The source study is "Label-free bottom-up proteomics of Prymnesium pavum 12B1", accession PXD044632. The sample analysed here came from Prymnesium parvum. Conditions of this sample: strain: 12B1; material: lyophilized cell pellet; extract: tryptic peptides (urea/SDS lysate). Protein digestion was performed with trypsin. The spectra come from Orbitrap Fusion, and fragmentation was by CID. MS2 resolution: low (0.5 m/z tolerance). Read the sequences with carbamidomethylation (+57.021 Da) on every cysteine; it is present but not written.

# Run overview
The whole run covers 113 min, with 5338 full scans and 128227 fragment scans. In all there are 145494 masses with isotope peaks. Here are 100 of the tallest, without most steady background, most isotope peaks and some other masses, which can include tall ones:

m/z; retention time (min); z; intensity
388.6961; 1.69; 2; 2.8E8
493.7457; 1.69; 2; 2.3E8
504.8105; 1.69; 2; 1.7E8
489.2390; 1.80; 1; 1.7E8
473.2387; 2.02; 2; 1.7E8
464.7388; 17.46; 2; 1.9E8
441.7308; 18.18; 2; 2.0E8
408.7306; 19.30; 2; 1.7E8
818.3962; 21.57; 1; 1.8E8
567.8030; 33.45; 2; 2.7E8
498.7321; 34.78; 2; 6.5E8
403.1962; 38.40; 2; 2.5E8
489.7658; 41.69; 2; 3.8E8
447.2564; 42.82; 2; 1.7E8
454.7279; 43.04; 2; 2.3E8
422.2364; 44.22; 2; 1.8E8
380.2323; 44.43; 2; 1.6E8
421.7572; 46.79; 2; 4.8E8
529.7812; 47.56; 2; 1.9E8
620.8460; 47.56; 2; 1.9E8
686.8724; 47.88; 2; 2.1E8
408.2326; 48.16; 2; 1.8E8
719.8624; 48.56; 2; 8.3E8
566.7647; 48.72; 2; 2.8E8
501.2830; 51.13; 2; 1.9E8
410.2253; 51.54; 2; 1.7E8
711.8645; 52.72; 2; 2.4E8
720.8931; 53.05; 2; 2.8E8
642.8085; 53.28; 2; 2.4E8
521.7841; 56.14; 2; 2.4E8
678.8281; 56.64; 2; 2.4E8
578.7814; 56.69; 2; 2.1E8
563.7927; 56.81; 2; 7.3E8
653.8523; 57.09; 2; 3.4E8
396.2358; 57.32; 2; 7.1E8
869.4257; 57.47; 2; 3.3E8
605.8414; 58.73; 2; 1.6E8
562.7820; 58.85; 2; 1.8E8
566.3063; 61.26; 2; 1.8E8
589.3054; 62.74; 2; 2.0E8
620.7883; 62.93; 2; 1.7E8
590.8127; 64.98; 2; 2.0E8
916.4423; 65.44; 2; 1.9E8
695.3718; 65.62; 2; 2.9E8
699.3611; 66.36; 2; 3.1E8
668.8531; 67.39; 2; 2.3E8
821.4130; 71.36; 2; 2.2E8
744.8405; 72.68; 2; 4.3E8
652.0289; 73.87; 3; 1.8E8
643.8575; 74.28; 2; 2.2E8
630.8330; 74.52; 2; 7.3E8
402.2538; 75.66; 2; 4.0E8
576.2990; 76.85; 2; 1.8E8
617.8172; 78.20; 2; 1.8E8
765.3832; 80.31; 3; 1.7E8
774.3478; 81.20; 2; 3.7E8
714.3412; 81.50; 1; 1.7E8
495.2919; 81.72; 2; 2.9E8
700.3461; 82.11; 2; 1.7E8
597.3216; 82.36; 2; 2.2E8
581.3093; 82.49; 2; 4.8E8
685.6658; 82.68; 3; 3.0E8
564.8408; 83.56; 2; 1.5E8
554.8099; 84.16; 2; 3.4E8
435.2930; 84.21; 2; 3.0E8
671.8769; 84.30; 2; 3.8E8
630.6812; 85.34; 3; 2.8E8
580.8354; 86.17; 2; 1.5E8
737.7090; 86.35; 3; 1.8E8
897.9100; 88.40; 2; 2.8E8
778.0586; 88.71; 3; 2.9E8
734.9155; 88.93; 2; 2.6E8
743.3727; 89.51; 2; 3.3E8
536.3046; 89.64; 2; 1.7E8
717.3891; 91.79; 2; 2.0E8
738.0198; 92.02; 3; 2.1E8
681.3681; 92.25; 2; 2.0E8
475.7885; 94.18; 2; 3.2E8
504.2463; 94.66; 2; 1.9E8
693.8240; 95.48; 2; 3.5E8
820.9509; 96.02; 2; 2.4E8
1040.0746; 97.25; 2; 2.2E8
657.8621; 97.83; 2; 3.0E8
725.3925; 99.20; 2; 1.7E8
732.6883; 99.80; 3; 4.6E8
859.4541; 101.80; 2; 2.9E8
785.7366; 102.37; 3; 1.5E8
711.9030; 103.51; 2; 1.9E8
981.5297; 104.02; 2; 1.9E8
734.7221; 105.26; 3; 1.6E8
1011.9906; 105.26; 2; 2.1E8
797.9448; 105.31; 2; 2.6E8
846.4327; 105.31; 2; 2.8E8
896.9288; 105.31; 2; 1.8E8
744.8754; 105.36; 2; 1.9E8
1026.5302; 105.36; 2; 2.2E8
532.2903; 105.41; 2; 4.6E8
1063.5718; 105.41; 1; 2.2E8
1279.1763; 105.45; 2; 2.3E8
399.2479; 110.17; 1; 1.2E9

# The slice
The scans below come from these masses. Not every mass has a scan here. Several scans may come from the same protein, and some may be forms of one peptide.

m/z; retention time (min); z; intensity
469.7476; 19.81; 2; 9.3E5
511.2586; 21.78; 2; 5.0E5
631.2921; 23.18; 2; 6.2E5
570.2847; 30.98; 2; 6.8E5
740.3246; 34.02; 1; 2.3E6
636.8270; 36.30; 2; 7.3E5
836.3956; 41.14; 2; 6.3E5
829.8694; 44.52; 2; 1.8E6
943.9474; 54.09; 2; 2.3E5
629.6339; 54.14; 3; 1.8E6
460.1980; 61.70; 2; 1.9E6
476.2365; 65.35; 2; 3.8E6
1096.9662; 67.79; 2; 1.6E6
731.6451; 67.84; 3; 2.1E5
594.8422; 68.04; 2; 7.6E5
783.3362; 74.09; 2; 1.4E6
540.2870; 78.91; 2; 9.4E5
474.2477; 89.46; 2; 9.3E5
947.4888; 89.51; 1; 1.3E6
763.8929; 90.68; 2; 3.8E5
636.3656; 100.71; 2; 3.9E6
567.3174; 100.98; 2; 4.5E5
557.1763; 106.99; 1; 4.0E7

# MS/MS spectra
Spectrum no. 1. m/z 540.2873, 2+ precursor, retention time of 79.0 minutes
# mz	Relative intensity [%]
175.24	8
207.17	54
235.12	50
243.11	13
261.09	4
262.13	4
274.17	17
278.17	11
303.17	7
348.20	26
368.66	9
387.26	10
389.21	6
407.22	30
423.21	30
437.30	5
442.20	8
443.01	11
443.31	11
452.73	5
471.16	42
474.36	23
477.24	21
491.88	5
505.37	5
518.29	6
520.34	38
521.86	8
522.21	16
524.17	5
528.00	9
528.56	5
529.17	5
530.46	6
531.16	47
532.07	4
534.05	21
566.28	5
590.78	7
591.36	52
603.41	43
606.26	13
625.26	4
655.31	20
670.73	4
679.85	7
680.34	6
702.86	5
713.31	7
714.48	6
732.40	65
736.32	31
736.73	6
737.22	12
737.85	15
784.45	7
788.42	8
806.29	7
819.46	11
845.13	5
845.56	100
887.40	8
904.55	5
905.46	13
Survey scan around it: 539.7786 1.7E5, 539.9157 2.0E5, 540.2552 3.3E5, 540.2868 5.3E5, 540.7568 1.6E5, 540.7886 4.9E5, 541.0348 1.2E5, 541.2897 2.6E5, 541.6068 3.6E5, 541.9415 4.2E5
Fragment matches:
y1: 175.24
a2: 207.17
b2: 235.12
y2: 274.17
b3: 348.20
y3: 387.26
y7(2+): 423.21
y4: 474.36
b4: 477.24
precursor-18(2+): 531.16
y5: 603.41
b5: 606.26
y6: 732.40
b7-18: 788.42
b7: 806.29
y7: 845.56
b8-18: 887.40
b8: 905.46
Putative IDs:
- SFLEESIVR [99%]

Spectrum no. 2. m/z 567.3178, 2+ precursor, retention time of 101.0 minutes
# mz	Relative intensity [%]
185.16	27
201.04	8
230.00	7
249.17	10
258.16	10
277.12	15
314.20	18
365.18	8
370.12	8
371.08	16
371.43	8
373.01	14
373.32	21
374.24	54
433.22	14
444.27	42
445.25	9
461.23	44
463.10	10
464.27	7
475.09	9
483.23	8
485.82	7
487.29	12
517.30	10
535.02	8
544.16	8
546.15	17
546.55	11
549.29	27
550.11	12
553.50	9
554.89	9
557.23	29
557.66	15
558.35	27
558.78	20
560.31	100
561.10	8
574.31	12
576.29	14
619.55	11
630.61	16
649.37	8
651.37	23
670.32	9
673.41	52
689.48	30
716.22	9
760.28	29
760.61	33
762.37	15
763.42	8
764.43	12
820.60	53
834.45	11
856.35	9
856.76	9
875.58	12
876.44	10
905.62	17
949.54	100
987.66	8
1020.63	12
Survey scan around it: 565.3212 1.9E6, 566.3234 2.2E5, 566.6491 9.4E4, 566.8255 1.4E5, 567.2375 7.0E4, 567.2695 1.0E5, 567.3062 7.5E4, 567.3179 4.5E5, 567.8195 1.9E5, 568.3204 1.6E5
Fragment matches:
b2: 185.16
b3: 314.20
y3: 374.24
a4: 433.22
b4: 461.23
y4: 560.31
b5: 574.31
y5: 673.41
b6: 760.61
y6: 820.60
b7-18: 856.35
y7: 949.54
b8: 987.66
y8: 1020.63
Putative IDs:
- IAEFIWNIK [99%]

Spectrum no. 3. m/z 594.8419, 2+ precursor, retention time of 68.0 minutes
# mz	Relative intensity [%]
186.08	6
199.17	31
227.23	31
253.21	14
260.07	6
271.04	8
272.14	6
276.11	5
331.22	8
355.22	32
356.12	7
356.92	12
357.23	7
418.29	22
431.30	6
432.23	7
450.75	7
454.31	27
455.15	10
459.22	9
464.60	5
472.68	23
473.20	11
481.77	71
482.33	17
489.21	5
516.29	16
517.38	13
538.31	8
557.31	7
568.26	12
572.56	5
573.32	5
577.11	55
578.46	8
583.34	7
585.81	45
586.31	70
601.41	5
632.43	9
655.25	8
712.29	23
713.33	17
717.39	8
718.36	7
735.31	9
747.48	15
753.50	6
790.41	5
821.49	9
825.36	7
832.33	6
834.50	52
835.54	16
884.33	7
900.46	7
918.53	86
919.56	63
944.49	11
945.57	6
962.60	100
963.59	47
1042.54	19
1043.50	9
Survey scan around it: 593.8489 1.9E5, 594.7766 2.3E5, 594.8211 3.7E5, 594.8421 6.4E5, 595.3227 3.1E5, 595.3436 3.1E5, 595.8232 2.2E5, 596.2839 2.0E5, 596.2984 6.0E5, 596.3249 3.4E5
Fragment matches:
a2: 199.17
b2: 227.23
y3: 331.22
b3: 355.22
b3 iso1: 356.12
y4: 418.29
y9(2+): 481.77
y10(2+): 538.31
b5: 557.31
precursor-18(2+): 586.31
y6: 632.43
y7: 747.48
b7-18: 753.50
y8: 834.50
y8 iso1: 835.54
y9-18: 944.49
y9: 962.60
y9 iso1: 963.59
b10: 1042.54
b10 iso1: 1043.50
Putative IDs:
- LIQSDTLSALK [99%]

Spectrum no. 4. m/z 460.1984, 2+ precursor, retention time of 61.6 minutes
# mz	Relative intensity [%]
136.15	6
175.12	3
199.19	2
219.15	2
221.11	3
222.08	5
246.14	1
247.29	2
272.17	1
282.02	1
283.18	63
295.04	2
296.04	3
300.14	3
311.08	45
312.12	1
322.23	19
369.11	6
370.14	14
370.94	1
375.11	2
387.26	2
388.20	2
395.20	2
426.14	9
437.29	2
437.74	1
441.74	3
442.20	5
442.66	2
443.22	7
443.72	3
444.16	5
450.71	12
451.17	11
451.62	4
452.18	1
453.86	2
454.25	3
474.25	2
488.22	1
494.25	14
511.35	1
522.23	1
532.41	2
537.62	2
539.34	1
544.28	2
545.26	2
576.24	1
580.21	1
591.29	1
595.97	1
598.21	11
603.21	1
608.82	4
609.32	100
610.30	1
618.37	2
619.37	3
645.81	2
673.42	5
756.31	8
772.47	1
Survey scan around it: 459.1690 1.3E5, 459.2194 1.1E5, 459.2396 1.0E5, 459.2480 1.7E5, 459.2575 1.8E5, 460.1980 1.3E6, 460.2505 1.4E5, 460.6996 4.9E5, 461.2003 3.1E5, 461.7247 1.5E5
Fragment matches:
y1: 175.12
a2: 283.18
b2: 311.08
y2: 322.23
y6-18(2+) or y6-17(2+): 370.14
b3: 426.14
y3: 437.29
precursor-18(2+): 451.17
y4: 494.25
b5: 598.21
y5: 609.32
y5 iso1: 610.30
y6: 756.31
Putative IDs:
- YFDGDFR [99%]

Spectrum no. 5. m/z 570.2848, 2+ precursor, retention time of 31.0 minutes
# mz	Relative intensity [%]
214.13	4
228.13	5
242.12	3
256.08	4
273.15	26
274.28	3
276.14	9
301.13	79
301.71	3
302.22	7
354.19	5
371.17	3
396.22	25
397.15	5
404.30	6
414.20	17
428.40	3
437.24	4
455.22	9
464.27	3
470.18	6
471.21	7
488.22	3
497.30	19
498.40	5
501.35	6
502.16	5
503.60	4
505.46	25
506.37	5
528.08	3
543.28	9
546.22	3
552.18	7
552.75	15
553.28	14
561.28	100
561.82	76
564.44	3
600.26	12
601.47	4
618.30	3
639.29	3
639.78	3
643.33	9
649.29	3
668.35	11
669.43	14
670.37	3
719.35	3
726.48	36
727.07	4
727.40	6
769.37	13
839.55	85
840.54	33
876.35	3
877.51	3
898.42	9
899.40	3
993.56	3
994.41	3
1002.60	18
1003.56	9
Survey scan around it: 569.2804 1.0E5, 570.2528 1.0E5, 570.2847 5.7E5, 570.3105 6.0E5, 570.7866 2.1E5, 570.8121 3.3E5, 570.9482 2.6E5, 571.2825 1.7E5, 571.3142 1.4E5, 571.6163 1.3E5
Fragment matches:
a2: 214.13
b2: 242.12
y2: 276.14
b3-17: 354.19
b3: 371.17
y3: 404.30
b4-17: 455.22
y4-17: 488.22
y8-18(2+): 497.30
precursor-18(2+): 561.28
b5-17: 618.30
y5: 668.35
b6-17: 719.35
y6: 769.37
y7: 898.42
y7 iso1: 899.40
y8-18: 993.56
y8-17: 994.41
Putative IDs:
- QIETYTQTR [99%]

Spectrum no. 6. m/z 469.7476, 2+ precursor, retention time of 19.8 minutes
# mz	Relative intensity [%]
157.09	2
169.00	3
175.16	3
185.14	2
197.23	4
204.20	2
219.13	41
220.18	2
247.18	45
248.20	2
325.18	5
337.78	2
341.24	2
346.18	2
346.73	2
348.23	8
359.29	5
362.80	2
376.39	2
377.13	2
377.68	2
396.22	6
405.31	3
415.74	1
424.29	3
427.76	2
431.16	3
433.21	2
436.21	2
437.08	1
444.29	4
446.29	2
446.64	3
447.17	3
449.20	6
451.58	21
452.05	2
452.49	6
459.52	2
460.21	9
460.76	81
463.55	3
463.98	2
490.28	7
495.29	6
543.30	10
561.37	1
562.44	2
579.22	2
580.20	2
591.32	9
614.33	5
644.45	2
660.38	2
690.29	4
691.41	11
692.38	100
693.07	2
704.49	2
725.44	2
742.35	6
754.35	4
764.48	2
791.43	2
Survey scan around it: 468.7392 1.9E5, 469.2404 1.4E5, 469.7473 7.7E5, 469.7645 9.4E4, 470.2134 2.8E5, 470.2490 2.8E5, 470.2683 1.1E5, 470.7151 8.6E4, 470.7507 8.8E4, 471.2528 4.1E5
Fragment matches:
y2: 204.20
a2: 219.13
b2: 247.18
y8(2+): 346.73
b3: 348.23
y9(2+): 396.22
b4-18: 431.16
y5: 433.21
b4: 449.20
precursor-18(2+): 460.76
y6: 490.28
y7: 591.32
y8: 692.38
y9: 791.43
Putative IDs:
- FVTTGSAAGK [99%]

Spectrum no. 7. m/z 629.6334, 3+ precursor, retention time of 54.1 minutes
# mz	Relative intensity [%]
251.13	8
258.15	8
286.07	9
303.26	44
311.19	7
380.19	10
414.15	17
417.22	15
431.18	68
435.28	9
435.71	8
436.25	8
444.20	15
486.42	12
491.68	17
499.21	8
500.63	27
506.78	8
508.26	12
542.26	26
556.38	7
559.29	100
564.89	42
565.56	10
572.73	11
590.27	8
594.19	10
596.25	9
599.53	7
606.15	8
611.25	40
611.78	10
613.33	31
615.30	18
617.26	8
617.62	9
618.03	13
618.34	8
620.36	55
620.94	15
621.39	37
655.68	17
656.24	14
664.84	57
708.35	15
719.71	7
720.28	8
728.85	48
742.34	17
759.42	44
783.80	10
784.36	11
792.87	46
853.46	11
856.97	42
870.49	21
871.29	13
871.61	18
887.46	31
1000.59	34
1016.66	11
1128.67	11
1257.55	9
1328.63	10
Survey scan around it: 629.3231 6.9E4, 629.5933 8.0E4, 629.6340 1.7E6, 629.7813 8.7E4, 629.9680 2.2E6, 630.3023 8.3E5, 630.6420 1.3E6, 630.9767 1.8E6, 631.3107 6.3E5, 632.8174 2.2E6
Fragment matches:
b2: 251.13
y2: 303.26
b5(2+): 311.19
b3: 380.19
y3: 431.18
y7-18(2+): 435.28
y7(2+): 444.20
y4-17: 542.26
y4: 559.29
b9(2+): 564.89
y9(2+): 590.27
y5-17: 613.33
b10-18(2+): 620.36
b11(2+): 664.84
b6: 708.35
b12(2+): 728.85
y6-17: 742.34
y6: 759.42
b13-17(2+) or b13-18(2+): 784.36
b13(2+): 792.87
b7-18: 853.46
b14(2+): 856.97
y7-17: 870.49
y7-17 iso1: 871.29
y7 or y14(2+): 887.46
b8: 1000.59
y8: 1016.66
b9: 1128.67
b10: 1257.55
b11: 1328.63
Putative IDs:
- LHELQSYEQEAQQQR [99%]

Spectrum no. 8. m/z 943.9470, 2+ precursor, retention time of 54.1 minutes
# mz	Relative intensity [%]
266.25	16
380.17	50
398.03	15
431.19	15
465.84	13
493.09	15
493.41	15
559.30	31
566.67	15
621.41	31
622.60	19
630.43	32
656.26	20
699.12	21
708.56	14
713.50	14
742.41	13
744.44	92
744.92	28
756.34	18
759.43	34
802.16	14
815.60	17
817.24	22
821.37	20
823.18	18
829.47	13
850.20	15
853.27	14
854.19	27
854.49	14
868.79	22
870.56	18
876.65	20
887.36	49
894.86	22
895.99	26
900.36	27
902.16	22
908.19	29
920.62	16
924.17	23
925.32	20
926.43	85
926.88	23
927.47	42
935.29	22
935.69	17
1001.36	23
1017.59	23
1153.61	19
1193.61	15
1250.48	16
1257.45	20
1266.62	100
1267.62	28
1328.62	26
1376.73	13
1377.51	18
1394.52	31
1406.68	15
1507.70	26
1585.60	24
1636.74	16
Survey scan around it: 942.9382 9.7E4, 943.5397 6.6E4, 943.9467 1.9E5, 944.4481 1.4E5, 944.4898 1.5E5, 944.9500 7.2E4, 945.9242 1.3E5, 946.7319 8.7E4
The same neutral mass as scan 7, at another charge and at about the same time. Shared peaks include scan 7's b3, b6, b10, b11, y3, y4 and y6.
Fragment matches:
b3: 380.17
y3: 431.19
b4: 493.41
y4: 559.30
b5: 621.41
y5: 630.43
b6: 708.56
y6-17: 742.41
y6: 759.43
y7: 887.36
precursor-18(2+): 935.29
b10: 1257.45
y10: 1266.62
y10 iso1: 1267.62
b11: 1328.62
y11-17: 1377.51
y11: 1394.52
y12: 1507.70
y13: 1636.74
Putative IDs:
- LHELQSYEQEAQQQR [99%]

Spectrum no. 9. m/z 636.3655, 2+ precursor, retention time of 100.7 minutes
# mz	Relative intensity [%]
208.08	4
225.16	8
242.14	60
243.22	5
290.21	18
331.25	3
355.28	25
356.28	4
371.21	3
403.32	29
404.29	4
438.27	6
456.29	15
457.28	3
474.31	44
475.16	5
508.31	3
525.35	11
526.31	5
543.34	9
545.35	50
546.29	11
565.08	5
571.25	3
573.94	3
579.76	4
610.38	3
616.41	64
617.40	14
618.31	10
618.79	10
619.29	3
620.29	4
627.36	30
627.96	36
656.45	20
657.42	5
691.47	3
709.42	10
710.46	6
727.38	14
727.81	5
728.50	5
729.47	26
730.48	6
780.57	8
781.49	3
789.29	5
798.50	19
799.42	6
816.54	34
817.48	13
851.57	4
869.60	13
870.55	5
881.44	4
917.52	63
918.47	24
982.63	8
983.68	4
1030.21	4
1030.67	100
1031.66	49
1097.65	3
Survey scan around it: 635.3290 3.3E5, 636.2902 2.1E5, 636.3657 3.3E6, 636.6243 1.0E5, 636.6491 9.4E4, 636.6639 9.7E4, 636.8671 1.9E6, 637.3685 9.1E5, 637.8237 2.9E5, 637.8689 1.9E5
Fragment matches:
b2-17: 225.16
b2: 242.14
y2: 290.21
b3: 355.28
b3 iso1: 356.28
y3: 403.32
y3 iso1: 404.29
b4-18: 438.27
b4: 456.29
y4: 474.31
y4 iso1: 475.16
b5-18: 525.35
b5: 543.34
y5: 545.35
y5 iso1: 546.29
y6: 616.41
y6 iso1: 617.40
precursor-18(2+): 627.36
b6: 656.45
b6 iso1: 657.42
b7-18: 709.42
b7: 727.38
y7: 729.47
y7 iso1: 730.48
b8-18: 780.57
b8: 798.50
y8: 816.54
y8 iso1: 817.48
b9-18: 851.57
b9: 869.60
b9 iso1: 870.55
y9: 917.52
y9 iso1: 918.47
b10: 982.63
b10 iso1: 983.68
y10: 1030.67
y10 iso1: 1031.66
b11: 1097.65
Putative IDs:
- LQLTSLAAALDR [99%]

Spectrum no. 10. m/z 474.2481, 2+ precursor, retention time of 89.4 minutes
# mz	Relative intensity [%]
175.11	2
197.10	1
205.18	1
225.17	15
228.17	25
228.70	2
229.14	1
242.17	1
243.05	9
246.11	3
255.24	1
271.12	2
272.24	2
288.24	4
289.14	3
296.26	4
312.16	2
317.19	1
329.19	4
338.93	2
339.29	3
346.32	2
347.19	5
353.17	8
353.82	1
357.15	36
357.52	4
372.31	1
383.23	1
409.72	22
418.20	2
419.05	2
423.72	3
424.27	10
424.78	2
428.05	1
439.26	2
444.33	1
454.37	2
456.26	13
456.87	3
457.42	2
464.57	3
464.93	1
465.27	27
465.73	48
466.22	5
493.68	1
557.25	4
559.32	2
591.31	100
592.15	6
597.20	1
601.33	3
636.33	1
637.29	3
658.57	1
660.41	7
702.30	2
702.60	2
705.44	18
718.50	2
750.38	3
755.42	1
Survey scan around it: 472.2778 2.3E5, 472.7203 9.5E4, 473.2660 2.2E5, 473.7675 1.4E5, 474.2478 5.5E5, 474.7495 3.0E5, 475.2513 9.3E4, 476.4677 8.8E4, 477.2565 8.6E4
Fragment matches:
y1: 175.11
b2-18: 225.17
y2-18: 228.17
b2: 243.05
y2: 246.11
y5(2+): 296.26
b3-18: 339.29
y3: 347.19
y6(2+): 353.17
b3: 357.15
y7(2+): 409.72
precursor-18(2+): 465.27
y5: 591.31
y5 iso1: 592.15
b5: 601.33
y6: 705.44
Putative IDs:
- (ac)-SLNPFTAR [99%]

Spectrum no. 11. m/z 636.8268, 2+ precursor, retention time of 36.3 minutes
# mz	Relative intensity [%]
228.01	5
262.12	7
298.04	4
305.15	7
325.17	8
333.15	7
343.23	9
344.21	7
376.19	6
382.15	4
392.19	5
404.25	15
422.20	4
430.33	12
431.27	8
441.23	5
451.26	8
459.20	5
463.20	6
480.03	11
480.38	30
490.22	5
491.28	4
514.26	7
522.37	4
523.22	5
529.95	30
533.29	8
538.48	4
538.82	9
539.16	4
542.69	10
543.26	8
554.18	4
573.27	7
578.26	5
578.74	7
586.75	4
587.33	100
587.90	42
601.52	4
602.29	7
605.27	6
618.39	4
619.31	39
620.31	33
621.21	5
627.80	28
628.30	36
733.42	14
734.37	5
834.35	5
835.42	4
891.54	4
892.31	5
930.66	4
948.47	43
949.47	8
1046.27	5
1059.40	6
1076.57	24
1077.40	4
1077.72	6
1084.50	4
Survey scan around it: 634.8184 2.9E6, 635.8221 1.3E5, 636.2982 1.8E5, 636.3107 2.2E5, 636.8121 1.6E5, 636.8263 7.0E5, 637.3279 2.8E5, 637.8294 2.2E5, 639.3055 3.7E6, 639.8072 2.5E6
Fragment matches:
y2: 262.12
b3: 325.17
y3: 333.15
b4: 382.15
y4: 404.25
b5-17: 422.20
b6-18: 522.37
b6-17: 523.22
y11-18(2+): 529.95
y5: 533.29
y11(2+): 538.82
y12(2+): 587.33
y6-18: 602.29
y6: 620.31
y6 iso1: 621.21
precursor-18(2+): 628.30
y7: 733.42
y7 iso1: 734.37
y8: 834.35
y9: 891.54
y10: 948.47
y10 iso1: 949.47
y11: 1076.57
y11 iso1: 1077.40
Putative IDs:
- VPQGGTLSEAASR [99%]

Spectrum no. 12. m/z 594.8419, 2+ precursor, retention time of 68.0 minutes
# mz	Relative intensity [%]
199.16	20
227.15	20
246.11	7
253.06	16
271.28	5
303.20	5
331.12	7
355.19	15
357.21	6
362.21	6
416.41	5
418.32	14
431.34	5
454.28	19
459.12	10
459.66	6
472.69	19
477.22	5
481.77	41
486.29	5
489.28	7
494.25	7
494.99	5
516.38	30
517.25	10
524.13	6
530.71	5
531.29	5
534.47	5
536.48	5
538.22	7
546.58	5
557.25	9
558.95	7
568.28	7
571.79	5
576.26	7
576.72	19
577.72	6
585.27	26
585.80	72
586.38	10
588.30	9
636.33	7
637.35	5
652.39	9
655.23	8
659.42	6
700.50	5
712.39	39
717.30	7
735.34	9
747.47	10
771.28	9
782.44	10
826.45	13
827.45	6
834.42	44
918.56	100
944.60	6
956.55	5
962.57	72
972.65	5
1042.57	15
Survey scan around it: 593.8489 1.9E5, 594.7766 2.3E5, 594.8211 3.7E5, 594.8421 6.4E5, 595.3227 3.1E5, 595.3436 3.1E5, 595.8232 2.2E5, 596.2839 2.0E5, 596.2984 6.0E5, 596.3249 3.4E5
Same precursor as scan 3 and at about the same time. Shared peaks include scan 3's b5, b10, y3, y4, y7, y8, y9 and y9(2+).
Fragment matches:
a2: 199.16
b2: 227.15
y3: 331.12
b3: 355.19
y4: 418.32
y9(2+): 481.77
y5: 531.29
b5: 557.25
precursor-18(2+): 585.80
y7: 747.47
b7: 771.28
y8: 834.42
y9: 962.57
b10: 1042.57
Putative IDs:
- LIQSDTLSALK [99%]

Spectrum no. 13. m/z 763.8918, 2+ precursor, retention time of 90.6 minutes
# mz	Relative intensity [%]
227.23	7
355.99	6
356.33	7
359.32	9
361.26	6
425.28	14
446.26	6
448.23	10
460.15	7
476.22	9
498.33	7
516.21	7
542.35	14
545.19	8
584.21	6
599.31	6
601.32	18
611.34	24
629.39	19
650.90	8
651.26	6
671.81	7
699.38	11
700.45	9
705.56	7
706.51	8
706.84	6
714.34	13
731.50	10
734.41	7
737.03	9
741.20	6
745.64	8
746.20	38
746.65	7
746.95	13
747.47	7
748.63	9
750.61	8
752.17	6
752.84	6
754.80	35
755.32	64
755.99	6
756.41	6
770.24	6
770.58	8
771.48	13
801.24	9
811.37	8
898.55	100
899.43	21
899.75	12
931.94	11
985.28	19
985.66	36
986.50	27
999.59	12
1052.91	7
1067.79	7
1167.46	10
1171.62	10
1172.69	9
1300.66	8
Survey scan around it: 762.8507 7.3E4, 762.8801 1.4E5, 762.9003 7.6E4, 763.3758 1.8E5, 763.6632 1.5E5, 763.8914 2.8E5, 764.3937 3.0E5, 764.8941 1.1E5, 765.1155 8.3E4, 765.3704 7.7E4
Fragment matches:
b2: 227.23
b3: 356.33
y3: 359.32
b4: 542.35
y5-18: 599.31
a5: 601.32
b5-18: 611.34
b5: 629.39
y11(2+): 650.90
y6: 714.34
precursor-18(2+): 755.32
y8: 898.55
y8 iso1: 899.43
y9: 985.66
y9 iso1: 986.50
y10: 1171.62
y10 iso1: 1172.69
y11: 1300.66
Putative IDs:
- ILEWSPSPEEALR [99%]

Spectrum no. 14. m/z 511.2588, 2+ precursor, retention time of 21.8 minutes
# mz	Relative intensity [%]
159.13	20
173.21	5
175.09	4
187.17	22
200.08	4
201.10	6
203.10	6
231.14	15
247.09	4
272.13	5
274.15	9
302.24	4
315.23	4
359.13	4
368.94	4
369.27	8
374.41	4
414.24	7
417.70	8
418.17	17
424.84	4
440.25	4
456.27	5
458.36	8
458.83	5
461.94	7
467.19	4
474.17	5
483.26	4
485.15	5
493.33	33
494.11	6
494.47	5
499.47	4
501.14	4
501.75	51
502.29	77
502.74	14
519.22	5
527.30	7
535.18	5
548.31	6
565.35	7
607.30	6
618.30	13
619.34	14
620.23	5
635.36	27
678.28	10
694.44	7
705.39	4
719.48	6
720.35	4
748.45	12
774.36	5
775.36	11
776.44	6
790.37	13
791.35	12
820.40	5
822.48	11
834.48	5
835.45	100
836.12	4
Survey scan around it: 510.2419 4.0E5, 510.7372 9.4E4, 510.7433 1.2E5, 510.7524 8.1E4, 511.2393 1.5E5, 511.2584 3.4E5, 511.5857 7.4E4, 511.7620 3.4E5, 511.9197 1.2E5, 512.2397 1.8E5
Fragment matches:
a2: 159.13
b2: 187.17
y2-17: 231.14
b3: 274.15
y3-17: 302.24
b4-18: 369.27
y8(2+): 418.17
b5-18: 456.27
precursor-18(2+): 502.29
y5: 548.31
y6-17: 618.30
y6: 635.36
y7: 748.45
b8: 774.36
y8: 835.45
Putative IDs:
- SVSISNDATK [99%]

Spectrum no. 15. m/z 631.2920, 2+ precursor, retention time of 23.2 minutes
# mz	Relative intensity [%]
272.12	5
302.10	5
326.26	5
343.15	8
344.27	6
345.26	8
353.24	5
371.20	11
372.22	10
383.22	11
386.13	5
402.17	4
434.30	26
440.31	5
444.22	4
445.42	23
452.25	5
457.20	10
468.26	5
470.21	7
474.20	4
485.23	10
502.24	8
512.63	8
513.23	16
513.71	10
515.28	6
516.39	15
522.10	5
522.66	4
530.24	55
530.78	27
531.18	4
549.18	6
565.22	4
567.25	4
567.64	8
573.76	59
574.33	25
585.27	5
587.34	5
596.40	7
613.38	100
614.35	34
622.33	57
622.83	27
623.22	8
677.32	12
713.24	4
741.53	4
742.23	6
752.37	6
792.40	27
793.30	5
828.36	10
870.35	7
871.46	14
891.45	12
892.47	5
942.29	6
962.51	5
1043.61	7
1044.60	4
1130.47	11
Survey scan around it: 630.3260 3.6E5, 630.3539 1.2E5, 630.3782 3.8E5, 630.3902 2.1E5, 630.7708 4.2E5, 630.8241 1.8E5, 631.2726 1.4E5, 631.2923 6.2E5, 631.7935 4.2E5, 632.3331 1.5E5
Fragment matches:
a3: 272.12
a4: 343.15
b4-18: 353.24
b4: 371.20
y3: 434.30
b5-18: 452.25
b5: 470.21
y9(2+): 530.24
y4: 549.18
b6-18: 567.25
y10(2+): 573.76
b6: 585.27
precursor-18(2+): 622.33
y5: 677.32
b7: 713.24
y6: 792.40
y6 iso1: 793.30
b8: 828.36
y7: 891.45
y7 iso1: 892.47
y8: 962.51
Putative IDs:
- DSPAVDKDMQR [99%]

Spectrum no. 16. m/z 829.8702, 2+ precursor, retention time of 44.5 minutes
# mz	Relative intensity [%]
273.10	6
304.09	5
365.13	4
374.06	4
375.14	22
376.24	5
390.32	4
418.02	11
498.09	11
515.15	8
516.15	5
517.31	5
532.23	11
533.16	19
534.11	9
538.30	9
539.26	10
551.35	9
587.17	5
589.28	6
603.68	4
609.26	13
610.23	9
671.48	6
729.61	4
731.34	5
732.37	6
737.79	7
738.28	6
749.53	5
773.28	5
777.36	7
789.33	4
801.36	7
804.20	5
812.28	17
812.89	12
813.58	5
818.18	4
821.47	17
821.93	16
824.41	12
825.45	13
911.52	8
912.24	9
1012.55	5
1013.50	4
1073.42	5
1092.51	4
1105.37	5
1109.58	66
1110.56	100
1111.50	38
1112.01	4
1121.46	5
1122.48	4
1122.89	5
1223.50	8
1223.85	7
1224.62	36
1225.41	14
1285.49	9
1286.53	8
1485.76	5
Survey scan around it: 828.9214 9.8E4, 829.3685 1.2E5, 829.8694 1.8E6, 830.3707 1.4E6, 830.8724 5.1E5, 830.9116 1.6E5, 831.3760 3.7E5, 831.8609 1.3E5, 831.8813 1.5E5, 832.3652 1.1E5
Fragment matches:
b3: 273.10
y2: 304.09
y3: 375.14
y3 iso1: 376.24
b5-18: 532.23
b5-17: 533.16
b5-17 iso1: 534.11
y4: 538.30
y5: 609.26
b7-17: 731.34
y14(2+): 801.36
y7: 824.41
y8: 911.52
y9: 1012.55
y9 iso1: 1013.50
y10-17: 1092.51
y10: 1109.58
b11: 1121.46
b11 iso1: 1122.48
y11: 1223.50
Putative IDs:
- GQSYNPTSSQAYAER [99%]

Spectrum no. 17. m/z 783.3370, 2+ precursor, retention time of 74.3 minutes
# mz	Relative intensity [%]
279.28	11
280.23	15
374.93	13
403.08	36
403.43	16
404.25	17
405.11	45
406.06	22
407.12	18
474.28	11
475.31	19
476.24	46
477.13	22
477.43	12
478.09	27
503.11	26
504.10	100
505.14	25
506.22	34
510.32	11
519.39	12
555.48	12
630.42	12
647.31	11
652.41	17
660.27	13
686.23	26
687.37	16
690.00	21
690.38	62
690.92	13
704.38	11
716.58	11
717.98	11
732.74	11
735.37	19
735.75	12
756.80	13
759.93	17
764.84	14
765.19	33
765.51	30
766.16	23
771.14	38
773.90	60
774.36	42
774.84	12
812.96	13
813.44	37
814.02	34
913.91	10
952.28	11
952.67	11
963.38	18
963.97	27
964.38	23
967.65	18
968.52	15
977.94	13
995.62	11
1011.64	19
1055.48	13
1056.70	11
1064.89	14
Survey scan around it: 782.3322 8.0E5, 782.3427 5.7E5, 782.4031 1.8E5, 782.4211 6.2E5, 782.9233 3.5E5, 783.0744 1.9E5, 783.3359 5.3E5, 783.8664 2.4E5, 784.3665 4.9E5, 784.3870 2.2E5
Fragment matches: -
Putative IDs: no peptide assigned

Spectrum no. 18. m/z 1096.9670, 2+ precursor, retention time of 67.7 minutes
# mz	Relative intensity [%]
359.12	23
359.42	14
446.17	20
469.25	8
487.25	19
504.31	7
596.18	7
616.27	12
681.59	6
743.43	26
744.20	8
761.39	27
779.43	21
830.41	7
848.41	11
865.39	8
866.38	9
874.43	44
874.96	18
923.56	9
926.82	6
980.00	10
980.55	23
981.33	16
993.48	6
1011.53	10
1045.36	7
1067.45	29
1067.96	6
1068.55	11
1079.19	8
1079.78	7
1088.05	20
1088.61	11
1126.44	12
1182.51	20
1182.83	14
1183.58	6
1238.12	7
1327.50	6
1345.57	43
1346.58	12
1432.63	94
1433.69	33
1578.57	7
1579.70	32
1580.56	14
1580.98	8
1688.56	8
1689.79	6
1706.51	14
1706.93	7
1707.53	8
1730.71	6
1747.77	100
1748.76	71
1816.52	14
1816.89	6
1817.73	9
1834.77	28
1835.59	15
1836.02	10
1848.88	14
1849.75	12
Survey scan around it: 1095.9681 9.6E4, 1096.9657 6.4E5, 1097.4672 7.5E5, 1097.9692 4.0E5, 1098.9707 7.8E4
Fragment matches:
y3: 359.12
b4: 446.17
y4-18: 469.25
y4: 487.25
b6-18: 596.18
y5: 616.27
b7-18: 743.43
b7: 761.39
y6: 779.43
b8-18: 830.41
b8: 848.41
y16-18(2+): 865.39
y7: 866.38
y16(2+): 874.43
y8: 923.56
y18-18(2+): 980.00
y9: 980.55
b9-18: 993.48
b9: 1011.53
y10: 1067.45
precursor-18(2+): 1088.05
b10: 1126.44
y11: 1182.51
y12: 1345.57
y12 iso1: 1346.58
y13: 1432.63
y13 iso1: 1433.69
y14: 1579.70
y14 iso1: 1580.56
y16-17: 1730.71
y16: 1747.77
y16 iso1: 1748.76
b17-18: 1816.89
b17: 1834.77
b17 iso1: 1835.59
y17: 1848.88
y17 iso1: 1849.75
Putative IDs:
- SEQTPAFSYDSGGSYEQPSR [99%]

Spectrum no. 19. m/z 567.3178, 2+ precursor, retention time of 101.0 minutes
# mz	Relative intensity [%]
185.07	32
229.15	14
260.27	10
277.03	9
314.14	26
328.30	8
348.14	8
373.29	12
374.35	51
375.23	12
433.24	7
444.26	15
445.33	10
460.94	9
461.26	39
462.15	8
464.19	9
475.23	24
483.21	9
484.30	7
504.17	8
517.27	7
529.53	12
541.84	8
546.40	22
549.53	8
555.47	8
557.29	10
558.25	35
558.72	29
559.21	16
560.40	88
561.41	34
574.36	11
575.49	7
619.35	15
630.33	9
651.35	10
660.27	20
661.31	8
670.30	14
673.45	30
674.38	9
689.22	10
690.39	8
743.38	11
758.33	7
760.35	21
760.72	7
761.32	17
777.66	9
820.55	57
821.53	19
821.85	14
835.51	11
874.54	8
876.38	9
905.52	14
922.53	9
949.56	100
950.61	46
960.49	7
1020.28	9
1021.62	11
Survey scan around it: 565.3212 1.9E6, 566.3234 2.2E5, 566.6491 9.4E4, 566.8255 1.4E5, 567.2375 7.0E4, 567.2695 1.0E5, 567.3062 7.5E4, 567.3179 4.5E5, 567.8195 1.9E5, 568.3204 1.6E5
The same precursor as scan 2 and at about the same time. Shared peaks include that scan's b4, b5, b6, y3, y4, y5, y6 and y7.
Fragment matches:
b2: 185.07
y2: 260.27
b3: 314.14
y3: 374.35
y3 iso1: 375.23
a4: 433.24
b4: 461.26
b4 iso1: 462.15
a5: 546.40
precursor-18(2+): 558.25
y4: 560.40
y4 iso1: 561.41
b5: 574.36
y5: 673.45
y5 iso1: 674.38
b6: 760.35
y6: 820.55
y6 iso1: 821.53
b7: 874.54
y7: 949.56
y7 iso1: 950.61
Putative IDs:
- IAEFIWNIK [99%]

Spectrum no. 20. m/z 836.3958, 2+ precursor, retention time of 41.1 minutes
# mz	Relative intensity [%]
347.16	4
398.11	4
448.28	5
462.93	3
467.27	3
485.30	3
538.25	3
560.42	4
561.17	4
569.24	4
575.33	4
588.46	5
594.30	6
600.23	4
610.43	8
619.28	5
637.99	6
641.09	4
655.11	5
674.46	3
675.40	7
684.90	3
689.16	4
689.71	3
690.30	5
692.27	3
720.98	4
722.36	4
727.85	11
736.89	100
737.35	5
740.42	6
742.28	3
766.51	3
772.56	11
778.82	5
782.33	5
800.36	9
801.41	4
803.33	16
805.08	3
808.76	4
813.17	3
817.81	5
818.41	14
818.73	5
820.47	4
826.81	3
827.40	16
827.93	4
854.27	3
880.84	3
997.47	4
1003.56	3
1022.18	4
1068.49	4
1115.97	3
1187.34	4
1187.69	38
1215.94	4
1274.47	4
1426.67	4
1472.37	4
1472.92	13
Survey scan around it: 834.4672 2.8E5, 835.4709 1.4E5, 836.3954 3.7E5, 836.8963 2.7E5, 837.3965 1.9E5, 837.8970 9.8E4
Fragment matches:
b4: 398.11
b5-18: 467.27
b5: 485.30
y14(2+): 637.99
y7: 675.40
b8-18: 722.36
y16-18(2+): 727.85
y16(2+): 736.89
b8: 740.42
y9: 803.33
precursor-18(2+): 827.40
b11: 997.47
y11: 1003.56
b12: 1068.49
y13: 1187.69
b16: 1426.67
y16: 1472.92
Putative IDs:
- AQPTSPSAEGAAAESAAR [99%]

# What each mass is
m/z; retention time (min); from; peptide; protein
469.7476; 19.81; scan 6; FVTTGSAAGK; Deoxyribodipyrimidine photo-lyase (A0AB34K582)
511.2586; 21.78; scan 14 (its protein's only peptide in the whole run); SVSISNDATK; Protein LST8 homolog (A0AB34JSX3) (rests on one peptide)
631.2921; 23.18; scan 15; DSPAVDKDMQR; MIR domain-containing protein (A0AB34IY65)
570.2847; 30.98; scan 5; QIETYTQTR; MIR domain-containing protein (A0AB34IY65)
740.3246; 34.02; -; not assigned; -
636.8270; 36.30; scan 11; VPQGGTLSEAASR; MIR domain-containing protein (A0AB34IY65)
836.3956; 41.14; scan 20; AQPTSPSAEGAAAESAAR; MIR domain-containing protein (A0AB34IY65)
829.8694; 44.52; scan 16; GQSYNPTSSQAYAER; Plastid lipid-associated protein/fibrillin conserved domain-containing protein (A0AB34K7J2)
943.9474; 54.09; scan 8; LHELQSYEQEAQQQR; Reactive oxygen species modulator 1 (A0AB34ILE9)
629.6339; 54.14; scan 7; LHELQSYEQEAQQQR; Reactive oxygen species modulator 1 (A0AB34ILE9)
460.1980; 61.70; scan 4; YFDGDFR; Plastid lipid-associated protein/fibrillin conserved domain-containing protein (A0AB34K7J2)
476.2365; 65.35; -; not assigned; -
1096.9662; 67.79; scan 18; SEQTPAFSYDSGGSYEQPSR; Reactive oxygen species modulator 1 (A0AB34ILE9)
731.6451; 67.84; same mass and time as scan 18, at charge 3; SEQTPAFSYDSGGSYEQPSR; Reactive oxygen species modulator 1 (A0AB34ILE9)
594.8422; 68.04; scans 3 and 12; LIQSDTLSALK; MIR domain-containing protein (A0AB34IY65)
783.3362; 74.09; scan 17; not assigned; -
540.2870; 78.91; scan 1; SFLEESIVR; Deoxyribodipyrimidine photo-lyase (A0AB34K582)
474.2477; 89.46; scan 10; (ac)-SLNPFTAR; Reactive oxygen species modulator 1 (A0AB34ILE9)
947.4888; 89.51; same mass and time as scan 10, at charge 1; (ac)-SLNPFTAR; Reactive oxygen species modulator 1 (A0AB34ILE9)
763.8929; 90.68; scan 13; ILEWSPSPEEALR; Deoxyribodipyrimidine photo-lyase (A0AB34K582)
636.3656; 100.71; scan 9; LQLTSLAAALDR; Plastid lipid-associated protein/fibrillin conserved domain-containing protein (A0AB34K7J2)
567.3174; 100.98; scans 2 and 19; IAEFIWNIK; Plastid lipid-associated protein/fibrillin conserved domain-containing protein (A0AB34K7J2)
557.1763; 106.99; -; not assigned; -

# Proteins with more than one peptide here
- Scans 1, 6 and 13: 3 peptides of Deoxyribodipyrimidine photo-lyase (AB1Y20_000031, A0AB34K582). These scans cover residues 302-310, 390-402 and 474-483 of its 505 residues.
- Scans 2, 4, 9, 16 and 19: 4 peptides of Plastid lipid-associated protein/fibrillin conserved domain-containing protein (AB1Y20_001376, A0AB34K7J2). These scans cover residues 47-73, 241-249 and 274-280 of its 306 residues.
- Scans 3, 5, 11, 12, 15 and 20: 5 peptides of MIR domain-containing protein (AB1Y20_006454, A0AB34IY65). These scans cover residues 289-306, 1266-1276, 1541-1549, 1736-1748 and 2000-2010 of its 2685 residues.
- Scans 7, 8, 10 and 18: 3 peptides of Reactive oxygen species modulator 1 (AB1Y20_012756, A0AB34ILE9). These scans cover residues 2-9, 21-35 and 66-85 of its 197 residues.